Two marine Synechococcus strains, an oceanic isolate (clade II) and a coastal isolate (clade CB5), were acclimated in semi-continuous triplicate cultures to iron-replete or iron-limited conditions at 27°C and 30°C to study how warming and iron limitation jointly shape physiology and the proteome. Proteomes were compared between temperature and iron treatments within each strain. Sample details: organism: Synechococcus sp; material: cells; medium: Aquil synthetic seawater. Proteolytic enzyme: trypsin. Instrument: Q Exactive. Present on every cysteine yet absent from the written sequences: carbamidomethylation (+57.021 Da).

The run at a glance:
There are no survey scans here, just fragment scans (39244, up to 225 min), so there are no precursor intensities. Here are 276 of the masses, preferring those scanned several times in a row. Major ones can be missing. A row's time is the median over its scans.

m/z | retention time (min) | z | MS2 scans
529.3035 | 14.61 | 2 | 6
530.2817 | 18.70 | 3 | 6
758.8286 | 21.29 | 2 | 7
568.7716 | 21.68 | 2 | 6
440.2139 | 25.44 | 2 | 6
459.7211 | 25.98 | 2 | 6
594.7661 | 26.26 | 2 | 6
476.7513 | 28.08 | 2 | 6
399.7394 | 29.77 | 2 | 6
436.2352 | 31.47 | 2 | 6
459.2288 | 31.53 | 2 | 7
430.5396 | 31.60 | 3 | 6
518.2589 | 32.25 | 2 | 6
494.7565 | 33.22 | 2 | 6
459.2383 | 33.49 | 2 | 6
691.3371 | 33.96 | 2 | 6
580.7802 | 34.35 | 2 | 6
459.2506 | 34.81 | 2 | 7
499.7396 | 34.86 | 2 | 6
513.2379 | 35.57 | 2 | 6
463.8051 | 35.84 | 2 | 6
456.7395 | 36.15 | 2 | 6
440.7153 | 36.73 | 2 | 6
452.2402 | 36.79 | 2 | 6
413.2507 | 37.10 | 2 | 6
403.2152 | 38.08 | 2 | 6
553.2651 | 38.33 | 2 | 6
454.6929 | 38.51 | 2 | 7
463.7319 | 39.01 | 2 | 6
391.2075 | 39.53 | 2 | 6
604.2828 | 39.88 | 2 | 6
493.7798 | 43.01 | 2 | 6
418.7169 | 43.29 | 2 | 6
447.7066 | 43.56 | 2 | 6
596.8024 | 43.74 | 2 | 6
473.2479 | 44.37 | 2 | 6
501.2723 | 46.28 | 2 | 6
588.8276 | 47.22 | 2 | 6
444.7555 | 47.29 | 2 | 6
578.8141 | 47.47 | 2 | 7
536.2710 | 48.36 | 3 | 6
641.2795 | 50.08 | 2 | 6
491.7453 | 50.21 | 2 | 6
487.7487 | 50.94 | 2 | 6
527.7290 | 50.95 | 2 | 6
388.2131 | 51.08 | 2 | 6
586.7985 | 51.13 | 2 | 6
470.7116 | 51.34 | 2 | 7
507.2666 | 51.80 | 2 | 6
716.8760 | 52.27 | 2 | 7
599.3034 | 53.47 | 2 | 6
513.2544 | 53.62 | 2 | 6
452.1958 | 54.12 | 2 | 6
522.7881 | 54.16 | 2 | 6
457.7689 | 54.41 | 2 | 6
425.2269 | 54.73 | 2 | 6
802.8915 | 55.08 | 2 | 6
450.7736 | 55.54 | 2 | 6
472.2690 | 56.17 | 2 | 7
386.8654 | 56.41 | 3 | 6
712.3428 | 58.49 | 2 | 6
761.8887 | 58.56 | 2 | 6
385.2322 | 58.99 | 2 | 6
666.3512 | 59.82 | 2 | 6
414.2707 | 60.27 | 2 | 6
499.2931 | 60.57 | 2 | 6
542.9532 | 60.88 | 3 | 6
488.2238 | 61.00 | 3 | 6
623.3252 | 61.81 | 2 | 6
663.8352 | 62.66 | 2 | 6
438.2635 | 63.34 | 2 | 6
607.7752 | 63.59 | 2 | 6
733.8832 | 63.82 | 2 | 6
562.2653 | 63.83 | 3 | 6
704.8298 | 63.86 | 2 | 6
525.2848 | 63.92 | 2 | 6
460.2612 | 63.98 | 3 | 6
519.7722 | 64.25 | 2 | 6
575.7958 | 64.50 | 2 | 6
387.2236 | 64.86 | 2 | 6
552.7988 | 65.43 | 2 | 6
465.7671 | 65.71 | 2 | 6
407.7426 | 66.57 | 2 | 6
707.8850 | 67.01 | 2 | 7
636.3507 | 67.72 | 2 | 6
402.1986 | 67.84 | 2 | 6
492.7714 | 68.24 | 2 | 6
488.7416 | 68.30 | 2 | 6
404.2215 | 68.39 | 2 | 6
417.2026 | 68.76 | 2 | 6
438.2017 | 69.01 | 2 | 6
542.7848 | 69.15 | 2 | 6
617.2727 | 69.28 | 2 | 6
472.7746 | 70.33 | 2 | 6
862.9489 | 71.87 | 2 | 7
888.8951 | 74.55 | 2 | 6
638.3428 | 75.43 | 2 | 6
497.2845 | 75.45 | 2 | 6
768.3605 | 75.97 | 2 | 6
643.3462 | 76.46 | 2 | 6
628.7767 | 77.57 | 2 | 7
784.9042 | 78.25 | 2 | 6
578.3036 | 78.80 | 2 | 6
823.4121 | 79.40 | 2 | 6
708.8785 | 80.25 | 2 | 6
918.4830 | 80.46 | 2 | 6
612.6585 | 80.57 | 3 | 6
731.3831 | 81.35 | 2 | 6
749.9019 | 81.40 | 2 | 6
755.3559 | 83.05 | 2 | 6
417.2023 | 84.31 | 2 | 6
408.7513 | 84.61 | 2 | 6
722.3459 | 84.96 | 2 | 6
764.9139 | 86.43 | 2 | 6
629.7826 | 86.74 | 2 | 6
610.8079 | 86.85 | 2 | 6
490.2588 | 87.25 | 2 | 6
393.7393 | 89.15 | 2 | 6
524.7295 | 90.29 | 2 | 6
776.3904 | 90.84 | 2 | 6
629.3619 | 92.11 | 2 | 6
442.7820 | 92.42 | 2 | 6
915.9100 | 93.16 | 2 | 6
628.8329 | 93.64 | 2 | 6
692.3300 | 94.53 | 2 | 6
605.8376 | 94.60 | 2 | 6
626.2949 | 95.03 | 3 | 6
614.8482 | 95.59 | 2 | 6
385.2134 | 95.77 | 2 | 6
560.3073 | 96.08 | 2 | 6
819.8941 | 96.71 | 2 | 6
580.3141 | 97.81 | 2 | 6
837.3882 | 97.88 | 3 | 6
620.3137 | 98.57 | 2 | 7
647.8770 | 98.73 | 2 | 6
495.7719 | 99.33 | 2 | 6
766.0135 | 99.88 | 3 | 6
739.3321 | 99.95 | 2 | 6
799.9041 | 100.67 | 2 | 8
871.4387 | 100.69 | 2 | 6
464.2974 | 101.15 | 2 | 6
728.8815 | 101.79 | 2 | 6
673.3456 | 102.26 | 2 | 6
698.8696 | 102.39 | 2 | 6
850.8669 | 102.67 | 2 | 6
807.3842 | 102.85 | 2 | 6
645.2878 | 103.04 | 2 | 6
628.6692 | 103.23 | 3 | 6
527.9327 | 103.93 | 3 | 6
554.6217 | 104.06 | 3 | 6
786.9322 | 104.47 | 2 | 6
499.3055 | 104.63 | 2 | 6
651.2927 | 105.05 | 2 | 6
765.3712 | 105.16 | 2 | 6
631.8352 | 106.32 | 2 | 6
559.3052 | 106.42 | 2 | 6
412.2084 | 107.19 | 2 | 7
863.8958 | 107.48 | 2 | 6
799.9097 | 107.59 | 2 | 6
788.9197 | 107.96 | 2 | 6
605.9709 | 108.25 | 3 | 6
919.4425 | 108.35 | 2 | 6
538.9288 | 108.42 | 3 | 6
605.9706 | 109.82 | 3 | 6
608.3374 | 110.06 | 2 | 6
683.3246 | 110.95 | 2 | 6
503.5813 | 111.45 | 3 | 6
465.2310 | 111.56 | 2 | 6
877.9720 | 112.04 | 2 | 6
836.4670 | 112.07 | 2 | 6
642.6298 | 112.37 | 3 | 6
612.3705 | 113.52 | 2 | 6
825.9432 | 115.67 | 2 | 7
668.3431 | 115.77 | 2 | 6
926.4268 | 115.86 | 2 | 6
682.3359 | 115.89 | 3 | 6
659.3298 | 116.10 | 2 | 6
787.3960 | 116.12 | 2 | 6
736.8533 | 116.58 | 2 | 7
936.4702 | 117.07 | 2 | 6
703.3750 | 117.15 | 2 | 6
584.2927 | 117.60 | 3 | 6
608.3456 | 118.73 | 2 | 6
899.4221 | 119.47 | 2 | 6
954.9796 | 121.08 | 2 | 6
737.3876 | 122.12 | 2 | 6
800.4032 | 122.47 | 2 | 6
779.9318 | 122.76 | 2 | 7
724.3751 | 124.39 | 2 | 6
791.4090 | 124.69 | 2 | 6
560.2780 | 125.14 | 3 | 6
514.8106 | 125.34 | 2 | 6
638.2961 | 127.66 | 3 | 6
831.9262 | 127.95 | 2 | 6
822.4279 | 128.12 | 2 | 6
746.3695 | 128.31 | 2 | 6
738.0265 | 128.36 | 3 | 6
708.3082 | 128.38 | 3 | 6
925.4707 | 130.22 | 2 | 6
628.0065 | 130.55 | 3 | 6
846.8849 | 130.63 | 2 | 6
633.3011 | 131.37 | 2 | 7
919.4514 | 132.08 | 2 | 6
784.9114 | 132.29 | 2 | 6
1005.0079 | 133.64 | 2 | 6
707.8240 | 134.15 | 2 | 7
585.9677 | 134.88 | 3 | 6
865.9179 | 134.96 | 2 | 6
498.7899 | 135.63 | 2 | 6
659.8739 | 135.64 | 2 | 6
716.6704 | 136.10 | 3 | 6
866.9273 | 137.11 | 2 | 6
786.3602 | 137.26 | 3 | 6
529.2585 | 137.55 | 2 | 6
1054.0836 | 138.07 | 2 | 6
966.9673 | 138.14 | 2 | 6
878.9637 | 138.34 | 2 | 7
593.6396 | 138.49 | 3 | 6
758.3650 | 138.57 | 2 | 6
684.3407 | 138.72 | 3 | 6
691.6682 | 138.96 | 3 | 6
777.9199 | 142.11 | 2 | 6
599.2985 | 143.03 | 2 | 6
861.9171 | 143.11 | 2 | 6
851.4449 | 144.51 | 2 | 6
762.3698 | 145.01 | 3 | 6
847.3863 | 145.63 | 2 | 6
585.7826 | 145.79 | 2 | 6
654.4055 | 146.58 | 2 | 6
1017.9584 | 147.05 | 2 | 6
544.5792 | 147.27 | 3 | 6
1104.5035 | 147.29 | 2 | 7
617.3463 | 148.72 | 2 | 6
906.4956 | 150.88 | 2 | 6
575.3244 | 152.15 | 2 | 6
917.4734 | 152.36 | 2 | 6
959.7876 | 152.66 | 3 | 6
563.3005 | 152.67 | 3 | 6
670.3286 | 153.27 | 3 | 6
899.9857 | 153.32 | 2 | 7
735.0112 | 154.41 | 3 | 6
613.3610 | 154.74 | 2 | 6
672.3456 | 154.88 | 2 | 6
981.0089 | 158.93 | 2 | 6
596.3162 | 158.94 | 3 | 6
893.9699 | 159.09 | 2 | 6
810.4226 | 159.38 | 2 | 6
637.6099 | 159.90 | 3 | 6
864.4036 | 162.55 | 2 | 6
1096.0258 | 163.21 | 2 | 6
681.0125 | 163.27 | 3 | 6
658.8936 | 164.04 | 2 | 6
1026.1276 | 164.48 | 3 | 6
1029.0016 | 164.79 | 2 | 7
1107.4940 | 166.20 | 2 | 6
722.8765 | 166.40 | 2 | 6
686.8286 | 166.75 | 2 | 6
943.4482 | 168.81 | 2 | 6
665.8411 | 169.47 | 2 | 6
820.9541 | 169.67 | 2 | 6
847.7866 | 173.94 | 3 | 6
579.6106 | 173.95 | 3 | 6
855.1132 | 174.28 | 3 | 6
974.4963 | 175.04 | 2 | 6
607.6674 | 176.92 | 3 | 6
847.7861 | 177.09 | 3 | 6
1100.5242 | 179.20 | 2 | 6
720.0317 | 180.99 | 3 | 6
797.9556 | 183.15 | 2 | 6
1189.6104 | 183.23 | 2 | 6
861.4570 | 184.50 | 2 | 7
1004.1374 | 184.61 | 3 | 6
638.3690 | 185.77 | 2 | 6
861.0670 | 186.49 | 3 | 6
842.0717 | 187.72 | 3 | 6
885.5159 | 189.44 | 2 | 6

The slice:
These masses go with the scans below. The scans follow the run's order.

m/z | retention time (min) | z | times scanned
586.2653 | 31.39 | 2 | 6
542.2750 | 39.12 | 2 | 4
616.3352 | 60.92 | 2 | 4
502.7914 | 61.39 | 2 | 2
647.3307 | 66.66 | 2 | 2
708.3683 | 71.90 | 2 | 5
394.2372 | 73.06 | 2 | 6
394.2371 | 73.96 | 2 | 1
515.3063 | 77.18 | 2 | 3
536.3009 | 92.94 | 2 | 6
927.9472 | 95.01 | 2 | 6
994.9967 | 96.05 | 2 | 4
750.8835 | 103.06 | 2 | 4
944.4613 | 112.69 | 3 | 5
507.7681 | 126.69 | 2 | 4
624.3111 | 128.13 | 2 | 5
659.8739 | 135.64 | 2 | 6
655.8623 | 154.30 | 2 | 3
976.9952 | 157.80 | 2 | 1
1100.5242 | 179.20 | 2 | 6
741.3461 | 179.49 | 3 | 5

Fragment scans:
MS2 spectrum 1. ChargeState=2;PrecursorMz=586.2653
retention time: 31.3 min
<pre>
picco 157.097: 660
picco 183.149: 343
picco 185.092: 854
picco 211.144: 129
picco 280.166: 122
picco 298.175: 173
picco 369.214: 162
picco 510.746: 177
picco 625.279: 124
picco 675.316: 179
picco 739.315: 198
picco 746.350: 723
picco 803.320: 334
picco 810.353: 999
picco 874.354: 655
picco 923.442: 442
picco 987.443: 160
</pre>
Labelled peaks:
- 803.320: y6
- 874.354: y7 +A
- 987.443: y8 +I
- 185.092: b2 +SP
- 298.175: b3 +I
- 369.214: b4 +A
- 625.279: y5-CH4SO
- 739.315: y6-CH4SO
- 810.353: y7-CH4SO
- 923.442: y8-CH4SO
- 280.166: b3-H2O
- 157.097: a2
- 183.149: int(PI-CO)
- 211.144: int(PI)
Top hit: SPIANM[+15.9949]M[+15.9949]GYR
Certainty: high
Next best: none

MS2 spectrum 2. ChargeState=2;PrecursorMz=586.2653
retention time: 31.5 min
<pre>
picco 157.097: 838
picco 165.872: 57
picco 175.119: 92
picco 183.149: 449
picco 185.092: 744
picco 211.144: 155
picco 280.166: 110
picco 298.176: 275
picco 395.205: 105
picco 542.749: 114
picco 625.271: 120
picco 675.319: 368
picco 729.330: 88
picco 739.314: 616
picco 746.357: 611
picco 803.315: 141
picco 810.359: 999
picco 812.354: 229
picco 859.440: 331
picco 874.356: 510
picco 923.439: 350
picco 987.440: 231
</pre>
The same precursor as scan 1 and at about the same time. The peaks in common include scan 1's b2, b3, y6, y7 and y8.
Labelled peaks:
- 175.119: y1 +R
- 395.205: y3 +GY
- 803.315: y6 +NM[+15.9949]M[+15.9949]
- 874.356: y7 +A
- 987.440: y8 +I
- 542.749: y9++ +P
- 185.092: b2 +SP
- 298.176: b3 +I
- 739.314: y6-CH4SO
- 810.359: y7-CH4SO
- 923.439: y8-CH4SO
- 280.166: b3-H2O
- 157.097: a2
- 183.149: int(PI-CO)
- 211.144: int(PI)
Top hit: SPIANM[+15.9949]M[+15.9949]GYR
Certainty: very high
Next best: none

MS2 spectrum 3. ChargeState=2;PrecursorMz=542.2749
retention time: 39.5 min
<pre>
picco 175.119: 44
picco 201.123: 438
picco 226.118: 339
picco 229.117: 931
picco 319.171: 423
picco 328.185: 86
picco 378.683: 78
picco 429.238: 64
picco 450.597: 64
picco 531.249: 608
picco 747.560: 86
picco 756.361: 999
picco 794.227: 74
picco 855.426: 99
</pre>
Labelled peaks:
- 175.119: y1 +R
- 319.171: y3 +GS
- 531.249: y5 +PD
- 756.361: y7 +PQ
- 378.683: y7++
- 855.426: y8 +V
- 229.117: b2 +VE
- 328.185: b3 +V
- 201.123: a2
- 226.118: int(PQ)
Top hit: VEVPQPDGSR
Certainty: very high
Next best: none

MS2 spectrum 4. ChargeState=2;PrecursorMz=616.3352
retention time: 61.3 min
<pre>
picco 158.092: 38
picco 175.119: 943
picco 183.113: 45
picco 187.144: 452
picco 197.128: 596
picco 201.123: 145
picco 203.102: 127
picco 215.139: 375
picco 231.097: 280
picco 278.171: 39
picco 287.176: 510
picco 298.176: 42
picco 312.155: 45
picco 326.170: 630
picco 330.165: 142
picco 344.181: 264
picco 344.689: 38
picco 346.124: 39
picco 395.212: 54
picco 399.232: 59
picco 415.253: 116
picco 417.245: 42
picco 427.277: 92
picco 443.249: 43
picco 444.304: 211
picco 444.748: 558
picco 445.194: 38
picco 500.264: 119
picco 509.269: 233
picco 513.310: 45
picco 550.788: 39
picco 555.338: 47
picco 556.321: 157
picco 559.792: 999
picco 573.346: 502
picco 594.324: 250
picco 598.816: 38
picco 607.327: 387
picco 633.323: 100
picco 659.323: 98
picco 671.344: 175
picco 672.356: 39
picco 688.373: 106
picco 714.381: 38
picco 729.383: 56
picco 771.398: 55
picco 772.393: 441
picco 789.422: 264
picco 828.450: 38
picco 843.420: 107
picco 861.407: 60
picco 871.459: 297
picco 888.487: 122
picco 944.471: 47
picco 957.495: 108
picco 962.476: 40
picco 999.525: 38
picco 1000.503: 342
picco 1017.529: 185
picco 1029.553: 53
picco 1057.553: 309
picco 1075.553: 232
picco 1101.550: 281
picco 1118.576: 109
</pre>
Labelled peaks:
- 175.119: y1 +R
- 444.304: y3 +LR
- 573.346: y4 +E
- 688.373: y5 +D
- 344.689: y5++
- 789.422: y6 +T
- 395.212: y6++
- 888.487: y7 +V
- 444.748: y7++
- 1017.529: y8 +E
- 509.269: y8++
- 1118.576: y9 +T
- 559.792: y9++
- 215.139: b2 +IT
- 344.181: b3 +E
- 443.249: b4 +V
- 659.323: b6 +TD
- 1057.553: b9 +ELR
- 158.092: y1-NH3
- 427.277: y3-NH3
- 555.338: y4-H2O
- 556.321: y4-NH3
- 671.344: y5-NH3
- 772.393: y6-NH3
- 871.459: y7-NH3
- 999.525: y8-H2O
- 1000.503: y8-NH3
- 500.264: y8-H2O++
- 1101.550: y9-NH3
- 550.788: y9-H2O++
- 197.128: b2-H2O
- 326.170: b3-H2O
- 187.144: a2
- 415.253: a4
- 1029.553: a9
- 607.327: parent-H2O++
- 183.113: int(VT-H2O)
- 201.123: int(VT)
- 203.102: int(TE-CO)
- 231.097: int(TE)
- 312.155: int(TEV-H2O)
- 330.165: int(TEV)
- 346.124: int(TDE)
- 399.232: int(ELR)
- 445.194: int(EVTD)
Top hit: ITEVTDELRR
Certainty: very high
Next best: none

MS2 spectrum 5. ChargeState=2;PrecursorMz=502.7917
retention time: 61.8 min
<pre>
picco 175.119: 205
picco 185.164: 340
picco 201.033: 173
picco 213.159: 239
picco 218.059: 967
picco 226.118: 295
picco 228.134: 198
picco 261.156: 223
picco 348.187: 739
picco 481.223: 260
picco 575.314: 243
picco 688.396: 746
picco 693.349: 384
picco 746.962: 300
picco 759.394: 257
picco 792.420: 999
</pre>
Labelled peaks:
- 693.349: y7
- 792.420: y8 +V
- 213.159: b2 +LV
- 759.394: b8
- 185.164: a2
- 226.118: int(AGP)
- 228.134: int(VAG)
Top hit: LVVAGPAEVK, carrying a sodium ion in place of a proton (+21.982 Da) at an undetermined site
Certainty: low
Next best: VIVEEFLR, very low

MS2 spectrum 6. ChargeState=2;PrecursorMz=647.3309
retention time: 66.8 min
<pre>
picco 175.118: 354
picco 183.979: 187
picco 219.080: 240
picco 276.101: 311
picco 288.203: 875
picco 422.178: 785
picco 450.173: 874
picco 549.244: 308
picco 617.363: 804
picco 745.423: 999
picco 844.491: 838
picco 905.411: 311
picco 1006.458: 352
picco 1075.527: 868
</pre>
Labelled peaks:
- 175.118: y1 +R
- 288.203: y2 +L
- 617.363: y5 +SIE
- 745.423: y6 +Q
- 844.491: y7 +V
- 450.173: b4
- 549.244: b5 +V
- 1006.458: b9
- 422.178: a4
Top hit: [-17.0265]-QNSHVQSIELR
Certainty: very high
Next best: none

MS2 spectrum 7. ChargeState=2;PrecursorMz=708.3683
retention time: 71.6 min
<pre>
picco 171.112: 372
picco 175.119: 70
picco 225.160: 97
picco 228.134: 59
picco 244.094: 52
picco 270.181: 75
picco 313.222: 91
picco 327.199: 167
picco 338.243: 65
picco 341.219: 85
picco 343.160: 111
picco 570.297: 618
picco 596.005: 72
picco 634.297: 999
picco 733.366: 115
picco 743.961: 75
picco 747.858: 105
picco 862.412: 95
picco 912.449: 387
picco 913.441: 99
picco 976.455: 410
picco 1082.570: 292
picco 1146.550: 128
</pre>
Labelled peaks:
- 175.119: y1 +R
- 634.297: y6
- 733.366: y7 +V
- 862.412: y8 +E
- 976.455: y9 +N
- 1146.550: y11 +GI
- 171.112: b2 +VA
- 270.181: b3 +V
- 327.199: b4 +G
- 570.297: y6-CH4SO
- 912.449: y9-CH4SO
- 228.134: int(IN)
- 244.094: int(NE)
- 341.219: int(AVGI)
- 343.160: int(NEV)
Top hit: VAVGINEVPSGM[+15.9949]AR
Certainty: very high
Next best: none

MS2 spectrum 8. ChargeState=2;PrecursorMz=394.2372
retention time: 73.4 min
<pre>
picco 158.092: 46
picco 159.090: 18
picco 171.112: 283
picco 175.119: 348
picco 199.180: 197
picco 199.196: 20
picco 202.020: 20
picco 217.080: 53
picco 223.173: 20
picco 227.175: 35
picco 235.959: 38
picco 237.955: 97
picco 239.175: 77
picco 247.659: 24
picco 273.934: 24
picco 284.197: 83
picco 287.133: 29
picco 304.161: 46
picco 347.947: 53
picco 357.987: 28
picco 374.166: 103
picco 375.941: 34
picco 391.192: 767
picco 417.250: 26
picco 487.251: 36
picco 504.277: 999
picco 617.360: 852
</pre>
Labelled peaks:
- 175.119: y1 +R
- 304.161: y2 +E
- 391.192: y3 +S
- 504.277: y4 +L
- 617.360: y5 +L
- 171.112: b2 +GL
- 284.197: b3 +L
- 158.092: y1-NH3
- 287.133: y2-NH3
- 374.166: y3-NH3
- 487.251: y4-NH3
- 199.180: int(LL-CO)
- 217.080: int(SE)
- 227.175: int(LL)
Top hit: GLLLSER
Certainty: very high
Next best: none

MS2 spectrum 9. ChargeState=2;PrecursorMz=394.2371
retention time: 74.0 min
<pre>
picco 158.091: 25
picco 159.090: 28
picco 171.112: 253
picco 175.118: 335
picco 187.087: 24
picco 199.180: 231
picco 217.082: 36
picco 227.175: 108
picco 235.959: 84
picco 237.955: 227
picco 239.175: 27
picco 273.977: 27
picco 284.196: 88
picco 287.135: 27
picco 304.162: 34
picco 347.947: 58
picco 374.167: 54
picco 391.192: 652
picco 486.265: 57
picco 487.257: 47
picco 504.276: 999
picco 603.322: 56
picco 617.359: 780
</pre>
The same precursor as scan 8. Recurring here: that scan's b2, b3, y1, y2, y3, y4 and y5.
Labelled peaks:
- 175.118: y1 +R
- 304.162: y2 +E
- 391.192: y3 +S
- 504.276: y4 +L
- 617.359: y5 +L
- 171.112: b2 +GL
- 284.196: b3 +L
- 158.091: y1-NH3
- 287.135: y2-NH3
- 374.167: y3-NH3
- 486.265: y4-H2O
- 199.180: int(LL-CO)
- 217.082: int(SE)
- 227.175: int(LL)
Top hit: GLLLSER
Certainty: very high
Next best: none

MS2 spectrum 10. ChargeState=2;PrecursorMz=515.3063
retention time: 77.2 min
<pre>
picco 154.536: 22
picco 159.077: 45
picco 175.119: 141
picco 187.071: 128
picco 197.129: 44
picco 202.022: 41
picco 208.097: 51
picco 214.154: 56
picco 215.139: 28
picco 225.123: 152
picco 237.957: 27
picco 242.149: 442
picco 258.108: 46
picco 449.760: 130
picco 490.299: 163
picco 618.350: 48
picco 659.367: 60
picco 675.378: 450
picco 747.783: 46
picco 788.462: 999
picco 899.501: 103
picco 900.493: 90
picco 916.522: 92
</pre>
Labelled peaks:
- 175.119: y1 +R
- 490.299: y4 +TLT
- 675.378: y6 +GQ
- 788.462: y7 +L
- 916.522: y8 +Q
- 242.149: b2 +LQ
- 899.501: y8-NH3
- 449.760: y8-H2O++
- 225.123: b2-NH3
- 214.154: a2
- 197.129: int(TL-H2O)
- 215.139: int(TL)
Top hit: LQLGQTLTR
Certainty: very high
Next best: none

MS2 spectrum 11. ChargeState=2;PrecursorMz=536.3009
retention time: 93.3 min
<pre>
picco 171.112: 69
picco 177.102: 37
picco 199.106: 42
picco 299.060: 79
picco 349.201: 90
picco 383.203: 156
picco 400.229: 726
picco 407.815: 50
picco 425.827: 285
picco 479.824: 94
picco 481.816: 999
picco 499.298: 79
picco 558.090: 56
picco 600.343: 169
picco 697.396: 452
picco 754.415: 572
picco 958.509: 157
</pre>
Labelled peaks:
- 400.229: y4
- 499.298: y5 +V
- 600.343: y6 +T
- 697.396: y7 +P
- 349.201: y7++
- 754.415: y8 +G
- 958.509: y10 +GF
- 171.112: b2 +LG
- 383.203: y4-NH3
- 199.106: int(PT)
Top hit: LGFGPTVPGAR
Certainty: very high
Next best: none

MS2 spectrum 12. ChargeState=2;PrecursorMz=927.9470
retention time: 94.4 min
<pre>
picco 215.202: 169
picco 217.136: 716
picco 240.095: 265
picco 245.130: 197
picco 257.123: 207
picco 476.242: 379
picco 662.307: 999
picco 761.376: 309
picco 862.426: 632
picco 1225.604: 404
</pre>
Labelled peaks:
- 476.242: y5
- 662.307: y7 +AD
- 761.376: y8 +V
- 862.426: y9 +T
- 1225.604: y12 +SYL
- 245.130: b2 +MI
- 217.136: a2
- 257.123: int(QQ)
Top hit: MIQQESYLTVADNSGAK
Certainty: high
Next best: none

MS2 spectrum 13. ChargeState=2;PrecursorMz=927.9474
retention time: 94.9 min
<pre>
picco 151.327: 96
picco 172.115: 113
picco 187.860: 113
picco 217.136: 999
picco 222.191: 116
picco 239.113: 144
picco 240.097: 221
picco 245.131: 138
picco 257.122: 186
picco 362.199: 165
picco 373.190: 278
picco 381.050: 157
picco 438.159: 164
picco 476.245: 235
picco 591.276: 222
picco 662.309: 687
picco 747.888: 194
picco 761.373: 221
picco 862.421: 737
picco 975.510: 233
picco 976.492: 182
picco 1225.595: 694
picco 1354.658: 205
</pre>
Same precursor as scan 12. The peaks in common include that scan's b2, y5, y7, y8, y9 and y12.
Labelled peaks:
- 362.199: y4
- 476.245: y5 +N
- 591.276: y6 +D
- 662.309: y7 +A
- 761.373: y8 +V
- 862.421: y9 +T
- 975.510: y10 +L
- 1225.595: y12 +SY
- 1354.658: y13 +E
- 245.131: b2 +MI
- 373.190: b3 +Q
- 217.136: a2
- 257.122: int(QQ)
Top hit: MIQQESYLTVADNSGAK
Certainty: very high
Next best: none

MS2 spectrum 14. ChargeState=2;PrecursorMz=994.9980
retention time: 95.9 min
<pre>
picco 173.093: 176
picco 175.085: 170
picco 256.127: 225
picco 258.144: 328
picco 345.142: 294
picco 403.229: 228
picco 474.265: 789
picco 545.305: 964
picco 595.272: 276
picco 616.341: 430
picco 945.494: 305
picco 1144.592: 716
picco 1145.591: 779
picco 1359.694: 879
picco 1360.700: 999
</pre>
Labelled peaks:
- 403.229: y3 +QQK
- 474.265: y4 +A
- 545.305: y5 +A
- 616.341: y6 +A
- 945.494: y9 +SEL
- 1144.592: y11 +AQ
- 1359.694: y13 +SQ
- 173.093: b2 +TA
- 258.144: y2-NH3
- 256.127: b3-H2O
- 345.142: int(TEN)
- 1145.591: y11 13C
- 1360.700: y13 13C
Top hit: TATENLSQAQSELAAAQQK
Certainty: high
Next best: none

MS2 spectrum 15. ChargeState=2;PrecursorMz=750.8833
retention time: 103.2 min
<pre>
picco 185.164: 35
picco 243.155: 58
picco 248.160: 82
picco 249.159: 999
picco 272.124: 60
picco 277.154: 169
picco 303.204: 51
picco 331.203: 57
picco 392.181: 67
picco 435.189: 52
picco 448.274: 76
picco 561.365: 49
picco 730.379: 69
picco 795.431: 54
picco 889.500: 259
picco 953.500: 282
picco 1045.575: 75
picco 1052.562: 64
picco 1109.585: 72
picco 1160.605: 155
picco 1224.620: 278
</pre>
Labelled peaks:
- 248.160: y2 +TK
- 448.274: y4 +SI
- 561.365: y5 +L
- 795.431: y7 +M[+15.9949]S
- 953.500: y9 +GT
- 1052.562: y10 +V
- 1109.585: y11 +G
- 1224.620: y12 +D
- 277.154: b2 +YI
- 392.181: b3 +D
- 889.500: y9-CH4SO
- 249.159: a2
- 272.124: int(DGV)
- 435.189: int(M[+15.9949]SLS)
Top hit: YIDGVGTM[+15.9949]SLSITK
Certainty: very high
Next best: none

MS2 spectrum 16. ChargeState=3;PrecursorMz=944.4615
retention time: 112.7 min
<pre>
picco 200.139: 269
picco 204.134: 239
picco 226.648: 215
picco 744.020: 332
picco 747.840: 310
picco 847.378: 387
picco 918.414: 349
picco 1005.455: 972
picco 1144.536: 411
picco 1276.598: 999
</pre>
Labelled peaks:
- 204.134: y2 +GK
- 847.378: y8
- 918.414: y9 +A
- 1005.455: y10 +S
- 1276.598: y13 +GTI
- 1144.536: b11
- 200.139: int(AK)
Top hit: EM[+15.9949]AKPIADSNAIAQVGTISAGNDEEVGK
Certainty: low
Next best: none

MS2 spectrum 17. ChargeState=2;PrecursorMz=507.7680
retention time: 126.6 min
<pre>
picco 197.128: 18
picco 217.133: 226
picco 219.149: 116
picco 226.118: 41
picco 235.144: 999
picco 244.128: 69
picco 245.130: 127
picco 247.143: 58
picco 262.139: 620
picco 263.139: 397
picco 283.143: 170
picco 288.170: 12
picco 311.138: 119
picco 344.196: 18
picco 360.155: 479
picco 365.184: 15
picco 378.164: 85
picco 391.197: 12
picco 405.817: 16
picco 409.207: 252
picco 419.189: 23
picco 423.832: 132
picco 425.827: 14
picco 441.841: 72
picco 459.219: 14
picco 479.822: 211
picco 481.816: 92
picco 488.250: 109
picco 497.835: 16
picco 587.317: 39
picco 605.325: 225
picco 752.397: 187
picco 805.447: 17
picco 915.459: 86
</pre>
Labelled peaks:
- 262.139: y2 +DK
- 409.207: y3 +F
- 605.325: y5 +VP
- 915.459: y7 +FY
- 247.143: b2 +VF
- 244.128: y2-H2O
- 391.197: y3-H2O
- 488.250: y4-H2O
- 587.317: y5-H2O
- 219.149: a2
- 344.196: int(VPF)
- 360.155: int(PFD)
- 459.219: int(VPFD)
Top hit: VFYVPFDK
Certainty: very high
Next best: none

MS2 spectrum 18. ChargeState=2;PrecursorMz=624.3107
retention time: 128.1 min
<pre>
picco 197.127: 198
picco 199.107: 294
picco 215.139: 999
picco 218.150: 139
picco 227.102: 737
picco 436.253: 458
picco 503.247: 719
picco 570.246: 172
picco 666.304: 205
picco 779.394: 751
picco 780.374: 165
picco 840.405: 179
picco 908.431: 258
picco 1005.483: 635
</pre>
Labelled peaks:
- 218.150: y2 +AK
- 436.253: y4 +AF
- 666.304: y6 +DD
- 779.394: y7 +L
- 908.431: y8 +E
- 1005.483: y9 +P
- 503.247: y9++
- 215.139: a2
- 199.107: int(PE-CO)
- 227.102: int(PE)
Top hit: ELPELDDAFAK
Certainty: very high
Next best: none

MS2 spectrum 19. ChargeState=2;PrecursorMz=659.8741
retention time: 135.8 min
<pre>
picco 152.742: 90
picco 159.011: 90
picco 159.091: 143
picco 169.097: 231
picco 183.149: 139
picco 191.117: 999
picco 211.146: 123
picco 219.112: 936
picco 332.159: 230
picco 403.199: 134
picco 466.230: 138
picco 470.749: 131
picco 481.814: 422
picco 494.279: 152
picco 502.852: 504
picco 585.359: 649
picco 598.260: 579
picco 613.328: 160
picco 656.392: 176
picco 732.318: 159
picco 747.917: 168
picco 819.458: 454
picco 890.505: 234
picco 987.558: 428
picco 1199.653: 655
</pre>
Labelled peaks:
- 585.359: y5
- 656.392: y6 +A
- 819.458: y7 +Y
- 890.505: y8 +A
- 987.558: y9 +P
- 494.279: y9++
- 219.112: b2 +AF
- 191.117: a2
- 169.097: int(PA)
- 332.159: int(PAY)
- 403.199: int(PAYA)
- 613.328: int(PAYAPI)
Top hit: AFLPAYAPIVEK
Certainty: very high
Next best: none

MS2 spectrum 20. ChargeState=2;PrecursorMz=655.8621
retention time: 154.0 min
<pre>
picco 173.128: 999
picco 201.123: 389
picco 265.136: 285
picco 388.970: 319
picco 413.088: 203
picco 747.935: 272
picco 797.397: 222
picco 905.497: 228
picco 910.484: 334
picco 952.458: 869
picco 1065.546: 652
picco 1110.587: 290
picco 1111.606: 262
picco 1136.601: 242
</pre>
Labelled peaks:
- 797.397: y7
- 910.484: y8 +L
- 1110.587: y10 +SL
- 201.123: b2 +SL
- 952.458: b9
- 1065.546: b10 +L
- 173.128: a2
Top hit: SLSLLEASELVK and a sodium ion in place of a proton (+21.982 Da), position not fixed by the fragments
Certainty: low
Next best: none

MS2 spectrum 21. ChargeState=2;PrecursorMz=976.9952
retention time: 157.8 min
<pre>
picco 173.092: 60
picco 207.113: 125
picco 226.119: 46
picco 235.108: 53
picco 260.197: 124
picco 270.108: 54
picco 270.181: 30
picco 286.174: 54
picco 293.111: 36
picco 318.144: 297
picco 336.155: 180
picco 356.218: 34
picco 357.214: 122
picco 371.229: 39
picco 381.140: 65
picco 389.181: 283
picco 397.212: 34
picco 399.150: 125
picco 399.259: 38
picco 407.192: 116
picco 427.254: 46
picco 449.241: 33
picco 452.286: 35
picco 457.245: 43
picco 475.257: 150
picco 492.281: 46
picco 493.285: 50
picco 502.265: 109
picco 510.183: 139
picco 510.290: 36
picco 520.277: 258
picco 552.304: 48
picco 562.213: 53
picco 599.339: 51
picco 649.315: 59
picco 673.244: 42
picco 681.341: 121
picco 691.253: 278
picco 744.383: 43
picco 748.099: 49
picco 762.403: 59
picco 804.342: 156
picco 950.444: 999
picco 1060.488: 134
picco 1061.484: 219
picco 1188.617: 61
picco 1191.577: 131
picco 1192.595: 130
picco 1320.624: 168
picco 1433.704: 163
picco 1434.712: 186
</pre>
Labelled peaks: none made
Top hit: no confident match

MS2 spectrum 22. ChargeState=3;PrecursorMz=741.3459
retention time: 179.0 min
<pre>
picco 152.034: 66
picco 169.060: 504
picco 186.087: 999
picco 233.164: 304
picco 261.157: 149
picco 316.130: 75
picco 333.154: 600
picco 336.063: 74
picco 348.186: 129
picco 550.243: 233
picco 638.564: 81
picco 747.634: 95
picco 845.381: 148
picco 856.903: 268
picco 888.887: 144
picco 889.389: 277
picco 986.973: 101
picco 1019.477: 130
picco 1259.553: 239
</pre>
Labelled peaks:
- 261.157: y2 +NK
- 348.186: y3 +S
- 550.243: y5 +SD
- 1259.553: y12
- 845.381: y16++
- 186.087: b2 +GQ
- 333.154: b3 +F
- 169.060: b2-NH3
- 316.130: b3-NH3
Top hit: GQFISTSEIDALAAM[+15.9949]VSDSNK with a sodium ion in place of a proton (+21.982 Da); the site is not settled
Certainty: low
Next best: none

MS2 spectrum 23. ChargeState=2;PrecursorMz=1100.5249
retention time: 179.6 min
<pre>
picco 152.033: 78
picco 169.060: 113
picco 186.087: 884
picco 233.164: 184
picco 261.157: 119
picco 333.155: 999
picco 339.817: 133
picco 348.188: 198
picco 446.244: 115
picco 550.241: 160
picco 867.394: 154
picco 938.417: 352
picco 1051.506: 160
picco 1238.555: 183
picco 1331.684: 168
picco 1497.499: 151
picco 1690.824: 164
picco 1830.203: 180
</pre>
Labelled peaks:
- 261.157: y2 +NK
- 348.188: y3 +S
- 550.241: y5 +SD
- 867.394: y8 +AM[+15.9949]V
- 938.417: y9 +A
- 1051.506: y10 +L
- 186.087: b2 +GQ
- 333.155: b3 +F
- 446.244: b4 +I
- 169.060: b2-NH3
Top hit: GQFISTSEIDALAAM[+15.9949]VSDSNK
Certainty: high
Next best: none

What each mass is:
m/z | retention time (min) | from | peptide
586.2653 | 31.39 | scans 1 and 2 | SPIANM[+15.9949]M[+15.9949]GYR
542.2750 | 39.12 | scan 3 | VEVPQPDGSR
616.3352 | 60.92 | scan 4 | ITEVTDELRR
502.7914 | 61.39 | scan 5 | LVVAGPAEVK and a sodium ion in place of a proton (+21.982 Da), position not fixed by the fragments (only a guess)
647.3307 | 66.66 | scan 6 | [-17.0265]-QNSHVQSIELR
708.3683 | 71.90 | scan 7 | VAVGINEVPSGM[+15.9949]AR
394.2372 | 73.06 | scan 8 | GLLLSER
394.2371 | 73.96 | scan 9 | GLLLSER
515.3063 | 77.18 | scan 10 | LQLGQTLTR
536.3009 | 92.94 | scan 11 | LGFGPTVPGAR
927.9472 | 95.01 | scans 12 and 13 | MIQQESYLTVADNSGAK
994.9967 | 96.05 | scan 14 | TATENLSQAQSELAAAQQK
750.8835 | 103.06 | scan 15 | YIDGVGTM[+15.9949]SLSITK
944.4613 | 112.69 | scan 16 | EM[+15.9949]AKPIADSNAIAQVGTISAGNDEEVGK (uncertain)
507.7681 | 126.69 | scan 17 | VFYVPFDK
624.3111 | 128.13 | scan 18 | ELPELDDAFAK
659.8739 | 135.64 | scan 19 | AFLPAYAPIVEK
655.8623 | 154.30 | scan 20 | SLSLLEASELVK + a sodium ion in place of a proton (+21.982 Da) (site open) (only a guess)
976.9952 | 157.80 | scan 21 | no label
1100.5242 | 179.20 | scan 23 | GQFISTSEIDALAAM[+15.9949]VSDSNK
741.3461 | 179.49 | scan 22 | GQFISTSEIDALAAM[+15.9949]VSDSNK with a sodium ion in place of a proton (+21.982 Da); the site is not settled (only a guess)